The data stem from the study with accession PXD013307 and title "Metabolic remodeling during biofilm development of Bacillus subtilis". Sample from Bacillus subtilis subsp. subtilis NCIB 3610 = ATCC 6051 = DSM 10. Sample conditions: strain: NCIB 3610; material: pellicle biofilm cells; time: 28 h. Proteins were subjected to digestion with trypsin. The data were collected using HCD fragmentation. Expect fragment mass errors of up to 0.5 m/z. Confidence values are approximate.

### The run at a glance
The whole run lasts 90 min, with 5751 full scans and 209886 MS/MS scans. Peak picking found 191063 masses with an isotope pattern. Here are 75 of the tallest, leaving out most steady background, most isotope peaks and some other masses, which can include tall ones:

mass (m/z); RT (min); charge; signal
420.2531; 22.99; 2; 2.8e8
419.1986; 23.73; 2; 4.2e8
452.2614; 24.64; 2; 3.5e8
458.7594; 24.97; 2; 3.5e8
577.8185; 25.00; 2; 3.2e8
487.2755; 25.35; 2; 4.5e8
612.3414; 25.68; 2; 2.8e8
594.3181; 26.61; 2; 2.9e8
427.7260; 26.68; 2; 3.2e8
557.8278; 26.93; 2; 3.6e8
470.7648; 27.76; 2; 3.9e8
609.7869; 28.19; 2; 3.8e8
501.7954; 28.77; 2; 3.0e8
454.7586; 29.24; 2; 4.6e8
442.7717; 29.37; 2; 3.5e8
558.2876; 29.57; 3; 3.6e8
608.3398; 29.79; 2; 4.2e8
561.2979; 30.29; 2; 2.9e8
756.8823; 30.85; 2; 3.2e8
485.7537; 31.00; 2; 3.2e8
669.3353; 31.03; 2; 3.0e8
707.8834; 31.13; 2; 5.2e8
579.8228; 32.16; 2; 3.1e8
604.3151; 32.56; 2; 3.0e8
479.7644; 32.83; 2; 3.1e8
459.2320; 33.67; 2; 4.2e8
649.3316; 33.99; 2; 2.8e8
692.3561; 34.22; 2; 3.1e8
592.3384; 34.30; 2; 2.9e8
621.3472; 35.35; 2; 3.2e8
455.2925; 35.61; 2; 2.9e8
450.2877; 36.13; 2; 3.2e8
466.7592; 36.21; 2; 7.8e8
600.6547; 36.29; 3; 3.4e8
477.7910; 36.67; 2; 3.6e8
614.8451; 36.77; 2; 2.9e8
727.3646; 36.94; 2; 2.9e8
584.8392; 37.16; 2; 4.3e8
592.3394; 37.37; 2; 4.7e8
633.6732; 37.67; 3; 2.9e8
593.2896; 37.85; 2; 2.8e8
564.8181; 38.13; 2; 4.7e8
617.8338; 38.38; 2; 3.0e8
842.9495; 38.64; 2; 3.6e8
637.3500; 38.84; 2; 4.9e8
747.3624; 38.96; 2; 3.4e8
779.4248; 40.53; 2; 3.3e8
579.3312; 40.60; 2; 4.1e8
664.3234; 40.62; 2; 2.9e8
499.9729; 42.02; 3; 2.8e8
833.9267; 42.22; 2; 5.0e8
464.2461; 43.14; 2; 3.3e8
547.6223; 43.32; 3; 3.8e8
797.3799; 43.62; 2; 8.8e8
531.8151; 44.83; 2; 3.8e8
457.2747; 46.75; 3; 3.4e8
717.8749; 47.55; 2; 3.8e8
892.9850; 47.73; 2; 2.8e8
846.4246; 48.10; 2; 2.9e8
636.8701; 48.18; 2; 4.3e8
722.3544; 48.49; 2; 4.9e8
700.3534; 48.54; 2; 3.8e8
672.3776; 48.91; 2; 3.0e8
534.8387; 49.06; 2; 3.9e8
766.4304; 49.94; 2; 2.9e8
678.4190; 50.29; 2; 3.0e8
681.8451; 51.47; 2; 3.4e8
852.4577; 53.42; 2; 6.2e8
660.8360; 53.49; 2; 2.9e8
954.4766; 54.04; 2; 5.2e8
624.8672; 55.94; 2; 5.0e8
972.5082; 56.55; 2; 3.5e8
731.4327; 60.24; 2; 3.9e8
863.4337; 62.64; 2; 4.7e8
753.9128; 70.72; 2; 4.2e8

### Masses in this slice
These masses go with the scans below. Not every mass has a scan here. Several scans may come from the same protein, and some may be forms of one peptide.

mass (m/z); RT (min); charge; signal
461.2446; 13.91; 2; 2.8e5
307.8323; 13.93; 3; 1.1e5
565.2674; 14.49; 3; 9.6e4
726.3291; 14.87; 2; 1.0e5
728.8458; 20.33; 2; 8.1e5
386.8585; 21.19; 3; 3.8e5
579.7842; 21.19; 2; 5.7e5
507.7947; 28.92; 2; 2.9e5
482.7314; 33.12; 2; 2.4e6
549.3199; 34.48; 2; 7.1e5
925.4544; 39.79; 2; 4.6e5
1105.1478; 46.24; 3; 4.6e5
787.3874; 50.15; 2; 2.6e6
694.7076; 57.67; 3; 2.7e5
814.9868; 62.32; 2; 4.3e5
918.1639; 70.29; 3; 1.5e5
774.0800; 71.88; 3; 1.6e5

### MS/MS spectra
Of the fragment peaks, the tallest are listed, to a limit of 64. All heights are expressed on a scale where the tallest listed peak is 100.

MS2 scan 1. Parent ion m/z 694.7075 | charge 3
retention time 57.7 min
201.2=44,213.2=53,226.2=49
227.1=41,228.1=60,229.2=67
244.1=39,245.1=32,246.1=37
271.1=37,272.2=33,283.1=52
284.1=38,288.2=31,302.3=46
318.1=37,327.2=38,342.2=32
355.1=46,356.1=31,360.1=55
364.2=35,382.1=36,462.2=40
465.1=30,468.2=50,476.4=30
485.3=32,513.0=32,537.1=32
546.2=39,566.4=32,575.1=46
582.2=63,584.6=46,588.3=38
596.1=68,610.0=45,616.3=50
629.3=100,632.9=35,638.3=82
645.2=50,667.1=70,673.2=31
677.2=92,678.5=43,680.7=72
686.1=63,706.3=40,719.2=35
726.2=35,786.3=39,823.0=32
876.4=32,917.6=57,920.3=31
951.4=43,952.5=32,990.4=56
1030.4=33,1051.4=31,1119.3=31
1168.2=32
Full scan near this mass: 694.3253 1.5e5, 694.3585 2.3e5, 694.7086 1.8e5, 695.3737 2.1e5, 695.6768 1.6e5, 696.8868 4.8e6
Sequence: AFEHAGLPAGVLNVMLTDVK
Certainty: 90%
Alternatives: none close
From: Putative aldehyde dehydrogenase AldY (aldY, P94358)
Interpreted peaks: [(246.1, "y2"), (462.2, "y4"), (476.4, "b10 2+"), (485.3, "b4"), (566.4, "y10 2+"), (582.2, "b12 2+"), (706.3, "y6"), (726.2, "b7"), (951.4, "b10"), (952.5, "b10 M+1")]

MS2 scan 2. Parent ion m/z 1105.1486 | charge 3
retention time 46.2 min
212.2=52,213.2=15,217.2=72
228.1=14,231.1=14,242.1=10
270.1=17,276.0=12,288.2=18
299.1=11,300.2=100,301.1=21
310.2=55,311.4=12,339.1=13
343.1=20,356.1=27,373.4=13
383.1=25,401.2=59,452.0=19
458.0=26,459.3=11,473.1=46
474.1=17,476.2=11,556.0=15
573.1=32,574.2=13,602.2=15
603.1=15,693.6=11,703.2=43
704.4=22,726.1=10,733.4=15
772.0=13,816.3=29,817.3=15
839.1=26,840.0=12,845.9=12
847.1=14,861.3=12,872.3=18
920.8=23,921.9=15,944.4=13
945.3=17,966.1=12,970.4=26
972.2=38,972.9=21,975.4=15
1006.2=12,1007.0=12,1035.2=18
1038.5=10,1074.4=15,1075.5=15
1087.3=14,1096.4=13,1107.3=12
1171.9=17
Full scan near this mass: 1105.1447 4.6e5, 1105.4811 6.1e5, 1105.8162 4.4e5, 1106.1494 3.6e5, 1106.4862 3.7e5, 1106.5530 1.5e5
Sequence: LADTPNMDDC(cam)IEVYGKEEC(cam)EQITEYYK
Certainty: 90%
Alternatives: none close
From: SPbeta prophage-derived uncharacterized lipoprotein YokB (yokB, O32005)
Interpreted peaks: [(300.2, "b3"), (310.2, "y2"), (383.1, "b4-H2O"), (401.2, "b4"), (473.1, "y3"), (474.1, "y3 M+1"), (602.2, "y4"), (703.2, "y5"), (704.4, "y5 M+1"), (816.3, "y6"), (817.3, "y6 M+1"), (839.1, "y13 2+ or b15-H2O 2+"), (920.8, "y14 2+"), (944.4, "y7"), (970.4, "y15 2+"), (972.2, "y23 3+")]

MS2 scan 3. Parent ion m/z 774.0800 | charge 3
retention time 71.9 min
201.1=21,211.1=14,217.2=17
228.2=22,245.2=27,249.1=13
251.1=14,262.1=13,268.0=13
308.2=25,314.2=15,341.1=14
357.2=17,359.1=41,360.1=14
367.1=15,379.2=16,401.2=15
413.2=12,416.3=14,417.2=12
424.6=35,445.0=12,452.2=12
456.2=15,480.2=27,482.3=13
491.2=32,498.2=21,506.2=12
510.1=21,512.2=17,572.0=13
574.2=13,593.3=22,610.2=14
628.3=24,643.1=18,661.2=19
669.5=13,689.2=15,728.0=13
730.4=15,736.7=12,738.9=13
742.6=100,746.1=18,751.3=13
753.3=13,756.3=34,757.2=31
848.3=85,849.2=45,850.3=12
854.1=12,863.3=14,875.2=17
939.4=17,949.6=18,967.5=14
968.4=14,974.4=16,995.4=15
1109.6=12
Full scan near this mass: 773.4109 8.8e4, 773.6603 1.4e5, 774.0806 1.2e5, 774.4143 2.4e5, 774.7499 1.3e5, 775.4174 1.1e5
Sequence: LPLGVISSISPFNFPMNLSMR
Certainty: 90%
Alternatives: none close
From: Putative aldehyde dehydrogenase AldY (aldY, P94358)
Interpreted peaks: [(211.1, "b2"), (424.6, "y7 2+"), (480.2, "b5"), (498.2, "y8 2+"), (506.2, "y4"), (593.3, "b6"), (736.7, "b14 2+"), (751.3, "y6"), (848.3, "y7"), (849.2, "y7 M+1"), (967.5, "b10"), (995.4, "y8"), (1109.6, "y9")]

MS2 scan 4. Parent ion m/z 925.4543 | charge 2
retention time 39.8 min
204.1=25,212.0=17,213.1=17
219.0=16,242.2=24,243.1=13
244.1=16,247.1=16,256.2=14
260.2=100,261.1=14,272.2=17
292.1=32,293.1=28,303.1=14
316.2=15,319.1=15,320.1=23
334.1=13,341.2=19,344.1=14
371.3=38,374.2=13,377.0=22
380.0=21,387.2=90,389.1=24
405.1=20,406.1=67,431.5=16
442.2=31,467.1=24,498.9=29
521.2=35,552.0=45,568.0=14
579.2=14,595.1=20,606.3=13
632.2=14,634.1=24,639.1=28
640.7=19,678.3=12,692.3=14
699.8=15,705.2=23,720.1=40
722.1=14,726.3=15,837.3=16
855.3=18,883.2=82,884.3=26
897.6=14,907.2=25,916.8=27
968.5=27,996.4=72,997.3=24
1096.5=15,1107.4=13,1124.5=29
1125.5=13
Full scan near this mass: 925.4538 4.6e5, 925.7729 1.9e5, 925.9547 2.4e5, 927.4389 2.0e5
Sequence: RDDGLYYIQSSYEIK
Certainty: 99%
Alternatives: none close
From: SPbeta prophage-derived uncharacterized lipoprotein YokB (yokB, O32005)
Interpreted peaks: [(244.1, "a2"), (260.2, "y2"), (272.2, "b2"), (387.2, "b3"), (389.1, "y3"), (442.2, "b7 2+"), (552.0, "y4"), (639.1, "y5"), (692.3, "a6"), (720.1, "b6"), (726.3, "y6"), (837.3, "y7-NH3"), (883.2, "b7"), (884.3, "b7 M+1"), (996.4, "b8"), (997.3, "b8 M+1"), (1107.4, "b9-NH3"), (1124.5, "b9"), (1125.5, "b9 M+1")]

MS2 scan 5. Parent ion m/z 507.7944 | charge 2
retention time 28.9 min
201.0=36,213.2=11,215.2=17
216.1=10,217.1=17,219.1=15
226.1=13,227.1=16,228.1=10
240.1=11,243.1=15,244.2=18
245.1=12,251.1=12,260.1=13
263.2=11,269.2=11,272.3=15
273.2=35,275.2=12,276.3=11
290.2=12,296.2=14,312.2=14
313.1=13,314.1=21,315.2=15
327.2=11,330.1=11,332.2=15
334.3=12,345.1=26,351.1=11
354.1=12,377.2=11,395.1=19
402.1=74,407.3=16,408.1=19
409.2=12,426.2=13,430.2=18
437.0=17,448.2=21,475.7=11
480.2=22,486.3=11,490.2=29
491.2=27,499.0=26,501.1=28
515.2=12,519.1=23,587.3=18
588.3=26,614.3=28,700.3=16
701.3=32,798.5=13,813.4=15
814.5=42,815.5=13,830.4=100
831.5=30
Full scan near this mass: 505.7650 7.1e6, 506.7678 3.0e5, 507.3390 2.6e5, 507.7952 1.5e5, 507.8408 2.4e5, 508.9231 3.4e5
Sequence: ALEIIEQAK
Certainty: 90%
Alternatives: none close
From: Putative aldehyde dehydrogenase AldY (aldY, P94358)
Interpreted peaks: [(296.2, "b3-H2O"), (314.1, "b3"), (499.0, "p-H2O 2+"), (588.3, "y5"), (701.3, "y6"), (830.4, "y7"), (831.5, "y7 M+1")]

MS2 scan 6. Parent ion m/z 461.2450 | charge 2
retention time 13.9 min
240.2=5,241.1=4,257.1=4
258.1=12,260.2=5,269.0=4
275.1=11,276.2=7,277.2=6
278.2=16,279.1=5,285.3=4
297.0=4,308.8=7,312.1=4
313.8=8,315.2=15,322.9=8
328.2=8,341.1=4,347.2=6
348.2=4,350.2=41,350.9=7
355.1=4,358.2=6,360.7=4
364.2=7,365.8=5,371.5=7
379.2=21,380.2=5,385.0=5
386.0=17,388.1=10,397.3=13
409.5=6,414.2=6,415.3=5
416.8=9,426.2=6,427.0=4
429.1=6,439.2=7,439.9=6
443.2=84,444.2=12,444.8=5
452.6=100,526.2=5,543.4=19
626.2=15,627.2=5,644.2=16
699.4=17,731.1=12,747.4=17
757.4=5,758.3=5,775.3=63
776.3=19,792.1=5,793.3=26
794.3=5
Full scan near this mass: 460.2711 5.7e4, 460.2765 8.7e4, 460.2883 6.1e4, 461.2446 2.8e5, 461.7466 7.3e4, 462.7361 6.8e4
Sequence: KREETMK
Certainty: 98%
Alternatives: none close
From: SPbeta prophage-derived uncharacterized lipoprotein YokB (yokB, O32005)
Interpreted peaks: [(257.1, "a2"), (278.2, "y2"), (285.3, "b2"), (379.2, "y3"), (380.2, "y3 M+1"), (386.0, "a3"), (388.1, "b6 2+ or y6-H2O 2+"), (397.3, "b3-NH3 or y6 2+"), (414.2, "b3"), (452.6, "p-H2O 2+"), (526.2, "b4-NH3"), (543.4, "b4"), (626.2, "b5-H2O"), (644.2, "b5"), (757.4, "b6-H2O"), (775.3, "b6"), (776.3, "b6 M+1"), (793.3, "y6"), (794.3, "y6 M+1")]

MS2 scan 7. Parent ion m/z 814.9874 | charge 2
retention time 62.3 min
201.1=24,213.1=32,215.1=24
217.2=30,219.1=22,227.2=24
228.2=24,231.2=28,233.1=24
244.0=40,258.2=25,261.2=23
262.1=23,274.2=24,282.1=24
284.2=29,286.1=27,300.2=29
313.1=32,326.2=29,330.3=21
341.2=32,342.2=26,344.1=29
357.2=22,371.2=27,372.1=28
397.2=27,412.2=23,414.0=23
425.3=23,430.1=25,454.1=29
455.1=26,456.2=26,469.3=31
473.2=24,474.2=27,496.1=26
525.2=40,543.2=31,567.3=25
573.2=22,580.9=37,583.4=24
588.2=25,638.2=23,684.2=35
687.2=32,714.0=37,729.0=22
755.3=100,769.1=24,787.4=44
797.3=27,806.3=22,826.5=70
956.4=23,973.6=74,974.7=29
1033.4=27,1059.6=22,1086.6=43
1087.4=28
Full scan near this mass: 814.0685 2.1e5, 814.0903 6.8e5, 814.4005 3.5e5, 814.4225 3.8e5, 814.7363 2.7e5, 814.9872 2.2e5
Sequence: IAQTELFAPIATIIK
Certainty: 99%
Alternatives: none close
From: Putative aldehyde dehydrogenase AldY (aldY, P94358)
Interpreted peaks: [(313.1, "b3"), (397.2, "b4-NH3"), (474.2, "y4"), (525.2, "b5-H2O"), (543.2, "b5"), (638.2, "b6-H2O"), (755.3, "y7"), (826.5, "y8"), (973.6, "y9"), (974.7, "y9 M+1"), (1086.6, "y10")]

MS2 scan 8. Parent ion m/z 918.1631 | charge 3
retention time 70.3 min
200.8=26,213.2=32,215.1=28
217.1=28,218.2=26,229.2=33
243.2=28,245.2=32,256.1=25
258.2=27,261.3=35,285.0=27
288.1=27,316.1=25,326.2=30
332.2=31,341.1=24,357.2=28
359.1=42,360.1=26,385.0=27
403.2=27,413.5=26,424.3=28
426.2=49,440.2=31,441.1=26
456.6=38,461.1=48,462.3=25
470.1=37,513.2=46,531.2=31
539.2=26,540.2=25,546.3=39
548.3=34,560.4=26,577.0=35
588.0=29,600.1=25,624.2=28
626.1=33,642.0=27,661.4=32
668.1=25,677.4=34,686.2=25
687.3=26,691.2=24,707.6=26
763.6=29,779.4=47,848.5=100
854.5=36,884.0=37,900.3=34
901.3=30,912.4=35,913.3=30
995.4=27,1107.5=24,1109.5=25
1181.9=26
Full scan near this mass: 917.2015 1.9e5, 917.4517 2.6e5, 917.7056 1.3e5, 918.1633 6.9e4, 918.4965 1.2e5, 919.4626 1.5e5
Compared with scan 3, this peptide measures about 432.25 Da heavier. Recurring here: scan 3's y7, y8 and y9.
Sequence: IYRLPLGVISSISPFNFPMNLSMR
Certainty: 90%
Alternatives: none close
From: Putative aldehyde dehydrogenase AldY (aldY, P94358)
Interpreted peaks: [(217.1, "b3 2+"), (288.1, "y2-H2O"), (546.3, "b4"), (677.4, "y11 2+"), (848.5, "y7"), (995.4, "y8"), (1109.5, "y9")]

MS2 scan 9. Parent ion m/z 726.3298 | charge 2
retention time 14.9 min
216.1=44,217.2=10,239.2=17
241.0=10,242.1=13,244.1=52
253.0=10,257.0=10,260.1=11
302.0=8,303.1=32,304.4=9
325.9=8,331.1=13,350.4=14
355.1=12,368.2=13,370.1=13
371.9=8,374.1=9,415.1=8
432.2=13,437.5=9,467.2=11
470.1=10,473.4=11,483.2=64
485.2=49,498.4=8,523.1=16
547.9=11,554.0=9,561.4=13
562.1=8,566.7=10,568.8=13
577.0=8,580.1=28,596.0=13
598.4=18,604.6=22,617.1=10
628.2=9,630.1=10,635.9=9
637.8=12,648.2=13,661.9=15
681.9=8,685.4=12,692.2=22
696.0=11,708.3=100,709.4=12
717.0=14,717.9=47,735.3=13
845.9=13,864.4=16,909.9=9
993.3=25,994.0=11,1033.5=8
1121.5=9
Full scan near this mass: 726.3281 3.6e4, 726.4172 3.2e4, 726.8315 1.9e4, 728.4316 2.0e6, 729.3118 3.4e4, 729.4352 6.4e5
Sequence: NESKEESSEEGVK
Certainty: 99%
Alternatives: none close
From: SPbeta prophage-derived uncharacterized lipoprotein YokB (yokB, O32005)
Interpreted peaks: [(216.1, "a2"), (244.1, "b2"), (303.1, "a3 or y3"), (331.1, "b3"), (368.2, "y7 2+"), (432.2, "y4"), (561.4, "y5 or y10 2+"), (648.2, "y6"), (735.3, "y7"), (864.4, "y8"), (993.3, "y9"), (1121.5, "y10")]

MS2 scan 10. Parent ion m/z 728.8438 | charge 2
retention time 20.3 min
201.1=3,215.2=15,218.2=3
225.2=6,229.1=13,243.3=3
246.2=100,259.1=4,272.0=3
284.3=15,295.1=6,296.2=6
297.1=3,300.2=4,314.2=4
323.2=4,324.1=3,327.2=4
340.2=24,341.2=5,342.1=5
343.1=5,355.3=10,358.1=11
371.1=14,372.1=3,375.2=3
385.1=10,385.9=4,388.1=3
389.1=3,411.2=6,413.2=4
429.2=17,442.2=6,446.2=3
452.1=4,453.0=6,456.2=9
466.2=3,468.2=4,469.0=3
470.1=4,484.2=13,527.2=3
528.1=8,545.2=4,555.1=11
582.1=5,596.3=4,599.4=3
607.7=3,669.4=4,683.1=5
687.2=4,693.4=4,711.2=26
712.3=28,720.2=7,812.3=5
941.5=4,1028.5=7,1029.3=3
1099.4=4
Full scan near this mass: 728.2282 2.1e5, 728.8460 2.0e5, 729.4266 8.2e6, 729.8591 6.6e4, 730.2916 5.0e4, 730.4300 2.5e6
Sequence: ELDASETDKYSAK
Certainty: 99%
Alternatives: none close
From: SPbeta prophage-derived uncharacterized lipoprotein YokB (yokB, O32005)
Interpreted peaks: [(201.1, "y2-NH3"), (215.2, "a2"), (218.2, "y2"), (225.2, "b2-H2O"), (243.3, "b2"), (340.2, "b3-H2O"), (358.1, "b3"), (411.2, "b4-H2O"), (429.2, "b4"), (468.2, "y4"), (596.3, "y5"), (693.4, "y6-H2O"), (711.2, "y6"), (812.3, "y7"), (941.5, "y8"), (1028.5, "y9"), (1029.3, "y9 M+1"), (1099.4, "y10")]

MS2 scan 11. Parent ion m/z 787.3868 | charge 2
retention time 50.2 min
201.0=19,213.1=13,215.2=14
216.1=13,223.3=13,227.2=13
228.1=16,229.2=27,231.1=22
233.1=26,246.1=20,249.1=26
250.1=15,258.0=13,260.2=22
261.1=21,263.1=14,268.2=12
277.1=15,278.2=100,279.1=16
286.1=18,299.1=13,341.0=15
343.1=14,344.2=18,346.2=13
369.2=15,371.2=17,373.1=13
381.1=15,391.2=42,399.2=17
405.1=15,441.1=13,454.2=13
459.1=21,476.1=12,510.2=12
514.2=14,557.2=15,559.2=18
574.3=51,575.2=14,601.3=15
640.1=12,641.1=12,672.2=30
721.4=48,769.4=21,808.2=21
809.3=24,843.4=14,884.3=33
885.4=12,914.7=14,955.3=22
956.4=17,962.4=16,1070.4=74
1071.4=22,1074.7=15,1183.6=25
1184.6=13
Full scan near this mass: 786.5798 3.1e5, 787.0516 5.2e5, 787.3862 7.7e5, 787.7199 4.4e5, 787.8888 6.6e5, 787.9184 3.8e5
Sequence: YNLIDAYFPGSTGR
Certainty: 99%
Alternatives: none close
From: SPbeta prophage-derived uncharacterized lipoprotein YokB (yokB, O32005)
Interpreted peaks: [(278.2, "b2"), (373.1, "b3-H2O"), (391.2, "b3"), (574.3, "y6"), (575.2, "y6 M+1"), (601.3, "b5-H2O"), (672.2, "b6-H2O"), (721.4, "y7"), (884.3, "y8"), (885.4, "y8 M+1"), (955.3, "y9"), (1070.4, "y10"), (1071.4, "y10 M+1"), (1183.6, "y11"), (1184.6, "y11 M+1")]

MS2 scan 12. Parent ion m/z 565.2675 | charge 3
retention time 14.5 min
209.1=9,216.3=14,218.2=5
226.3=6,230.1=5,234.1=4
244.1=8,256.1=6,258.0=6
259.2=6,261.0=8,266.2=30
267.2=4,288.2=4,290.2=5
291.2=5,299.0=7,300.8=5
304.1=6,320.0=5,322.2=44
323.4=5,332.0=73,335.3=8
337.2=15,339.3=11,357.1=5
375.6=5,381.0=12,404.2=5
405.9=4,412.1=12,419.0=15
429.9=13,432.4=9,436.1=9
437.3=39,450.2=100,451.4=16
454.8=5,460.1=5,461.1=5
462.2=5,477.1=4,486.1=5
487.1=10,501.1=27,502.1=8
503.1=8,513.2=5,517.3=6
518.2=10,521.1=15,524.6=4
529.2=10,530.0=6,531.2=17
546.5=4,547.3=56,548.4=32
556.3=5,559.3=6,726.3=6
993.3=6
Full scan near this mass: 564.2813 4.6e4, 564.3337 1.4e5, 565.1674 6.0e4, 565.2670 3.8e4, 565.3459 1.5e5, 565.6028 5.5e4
Compared with scan 9, this peptide measures about 242.14 Da heavier. Recurring here: scan 9's y4 and y9. Shifted by that mass: scan 9's b2 to 486.1 (b4 here).
Sequence: NKNESKEESSEEGVK
Certainty: 90%
Alternatives: none close
From: SPbeta prophage-derived uncharacterized lipoprotein YokB (yokB, O32005)
Interpreted peaks: [(339.3, "b3-H2O"), (357.1, "b3"), (432.4, "y4"), (486.1, "b4"), (556.3, "b5-NH3"), (726.3, "y13 2+"), (993.3, "y9")]

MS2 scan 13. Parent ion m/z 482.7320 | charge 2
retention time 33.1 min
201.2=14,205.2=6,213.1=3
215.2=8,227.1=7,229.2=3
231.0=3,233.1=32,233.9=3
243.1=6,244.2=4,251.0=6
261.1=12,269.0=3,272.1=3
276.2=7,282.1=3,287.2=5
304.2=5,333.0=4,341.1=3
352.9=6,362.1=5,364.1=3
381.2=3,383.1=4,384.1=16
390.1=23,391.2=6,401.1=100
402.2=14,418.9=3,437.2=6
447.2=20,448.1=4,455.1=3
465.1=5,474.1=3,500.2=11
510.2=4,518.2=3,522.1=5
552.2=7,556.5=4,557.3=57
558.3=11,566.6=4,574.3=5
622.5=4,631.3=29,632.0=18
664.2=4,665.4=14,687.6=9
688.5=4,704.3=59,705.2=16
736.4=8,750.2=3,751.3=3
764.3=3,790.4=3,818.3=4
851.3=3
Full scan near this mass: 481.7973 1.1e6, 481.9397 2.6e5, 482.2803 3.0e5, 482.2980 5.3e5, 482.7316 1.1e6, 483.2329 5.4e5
Sequence: EMFGVPER
Certainty: 99%
Alternatives: none close
From: SPbeta prophage-derived uncharacterized lipoprotein YokB (yokB, O32005)
Interpreted peaks: [(233.1, "a2"), (243.1, "b2-H2O"), (261.1, "b2"), (304.2, "y2"), (383.1, "y3-H2O"), (384.1, "y3-NH3"), (390.1, "b3-H2O"), (391.2, "b3-H2O M+1"), (401.1, "y3"), (402.2, "y3 M+1"), (447.2, "b4-H2O"), (448.1, "b4-H2O M+1"), (465.1, "b4"), (500.2, "y4"), (557.3, "y5"), (558.3, "y5 M+1"), (704.3, "y6"), (705.2, "y6 M+1"), (790.4, "b7"), (818.3, "y7-NH3")]

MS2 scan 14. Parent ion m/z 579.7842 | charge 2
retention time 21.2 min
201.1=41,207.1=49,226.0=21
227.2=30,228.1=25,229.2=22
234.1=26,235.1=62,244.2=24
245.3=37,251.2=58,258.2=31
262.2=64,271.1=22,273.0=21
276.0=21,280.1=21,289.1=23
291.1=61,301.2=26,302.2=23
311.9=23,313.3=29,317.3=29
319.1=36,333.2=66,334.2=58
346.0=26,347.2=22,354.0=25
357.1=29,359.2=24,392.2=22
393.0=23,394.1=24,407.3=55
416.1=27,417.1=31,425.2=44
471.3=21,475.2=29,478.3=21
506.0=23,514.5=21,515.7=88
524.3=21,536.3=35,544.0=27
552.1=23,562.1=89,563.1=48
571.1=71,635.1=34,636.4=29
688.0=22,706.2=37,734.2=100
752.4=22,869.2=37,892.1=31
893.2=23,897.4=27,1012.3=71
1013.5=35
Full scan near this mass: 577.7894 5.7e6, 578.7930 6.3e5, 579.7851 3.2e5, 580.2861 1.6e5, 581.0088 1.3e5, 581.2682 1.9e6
Sequence: YSRPMVYDK
Certainty: 99%
Alternatives: none close
From: SPbeta prophage-derived uncharacterized lipoprotein YokB (yokB, O32005)
Interpreted peaks: [(251.2, "b2"), (262.2, "y2"), (407.3, "b3"), (425.2, "y3"), (524.3, "y4"), (571.1, "p-H2O 2+"), (752.4, "y6"), (897.4, "b7")]

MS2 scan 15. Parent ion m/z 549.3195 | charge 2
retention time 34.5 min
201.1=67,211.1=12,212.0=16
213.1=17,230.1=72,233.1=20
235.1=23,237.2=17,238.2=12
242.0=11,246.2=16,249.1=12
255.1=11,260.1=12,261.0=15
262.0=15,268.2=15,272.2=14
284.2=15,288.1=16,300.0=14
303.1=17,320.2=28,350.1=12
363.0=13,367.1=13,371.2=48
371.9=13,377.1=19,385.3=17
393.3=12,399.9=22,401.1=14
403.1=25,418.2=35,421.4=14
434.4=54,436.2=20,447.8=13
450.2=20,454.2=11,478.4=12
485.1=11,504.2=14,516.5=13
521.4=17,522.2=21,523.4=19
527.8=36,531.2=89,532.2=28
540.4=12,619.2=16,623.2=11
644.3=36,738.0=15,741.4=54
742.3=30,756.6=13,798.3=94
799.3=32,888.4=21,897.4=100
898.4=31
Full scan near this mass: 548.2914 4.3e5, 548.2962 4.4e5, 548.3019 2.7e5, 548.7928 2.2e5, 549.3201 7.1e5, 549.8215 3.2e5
Sequence: TVVGPLINER
Certainty: 99%
Alternatives: none close
From: Putative aldehyde dehydrogenase AldY (aldY, P94358)
Interpreted peaks: [(201.1, "b2"), (272.2, "a3"), (300.0, "b3"), (371.2, "y6 2+"), (418.2, "y3"), (436.2, "b5-H2O"), (454.2, "b5"), (531.2, "y4"), (532.2, "y4 M+1"), (540.4, "p-H2O 2+"), (644.3, "y5"), (741.4, "y6"), (742.3, "y6 M+1"), (798.3, "y7"), (799.3, "y7 M+1"), (897.4, "y8"), (898.4, "y8 M+1")]

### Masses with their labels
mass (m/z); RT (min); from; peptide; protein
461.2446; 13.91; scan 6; KREETMK; yokB
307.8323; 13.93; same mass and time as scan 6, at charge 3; KREETMK; yokB
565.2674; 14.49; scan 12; NKNESKEESSEEGVK; yokB
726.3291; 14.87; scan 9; NESKEESSEEGVK; yokB
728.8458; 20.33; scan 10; ELDASETDKYSAK; yokB
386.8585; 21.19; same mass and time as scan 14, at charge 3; YSRPMVYDK; yokB
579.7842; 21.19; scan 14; YSRPMVYDK; yokB
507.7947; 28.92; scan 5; ALEIIEQAK; aldY
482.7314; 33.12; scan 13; EMFGVPER; yokB
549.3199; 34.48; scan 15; TVVGPLINER; aldY
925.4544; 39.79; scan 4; RDDGLYYIQSSYEIK; yokB
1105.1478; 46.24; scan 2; LADTPNMDDC(cam)IEVYGKEEC(cam)EQITEYYK; yokB
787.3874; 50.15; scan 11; YNLIDAYFPGSTGR; yokB
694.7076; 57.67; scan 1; AFEHAGLPAGVLNVMLTDVK; aldY
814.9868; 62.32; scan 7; IAQTELFAPIATIIK; aldY
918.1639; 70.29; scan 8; IYRLPLGVISSISPFNFPMNLSMR; aldY
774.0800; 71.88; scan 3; LPLGVISSISPFNFPMNLSMR; aldY

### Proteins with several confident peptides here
- Scans 1, 3, 5, 7, 8 and 15: 6 peptides of Putative aldehyde dehydrogenase AldY (aldY, P94358). These scans cover residues 139-162, 193-212, 324-333, 338-346 and 377-391 of its 485 residues.
- Scans 2, 4, 6, 9, 10, 11, 12, 13 and 14: 9 peptides of SPbeta prophage-derived uncharacterized lipoprotein YokB (yokB, O32005). These scans cover residues 33-47, 53-79, 86-98, 118-125, 139-153, 173-195 and 218-224 of its 236 residues.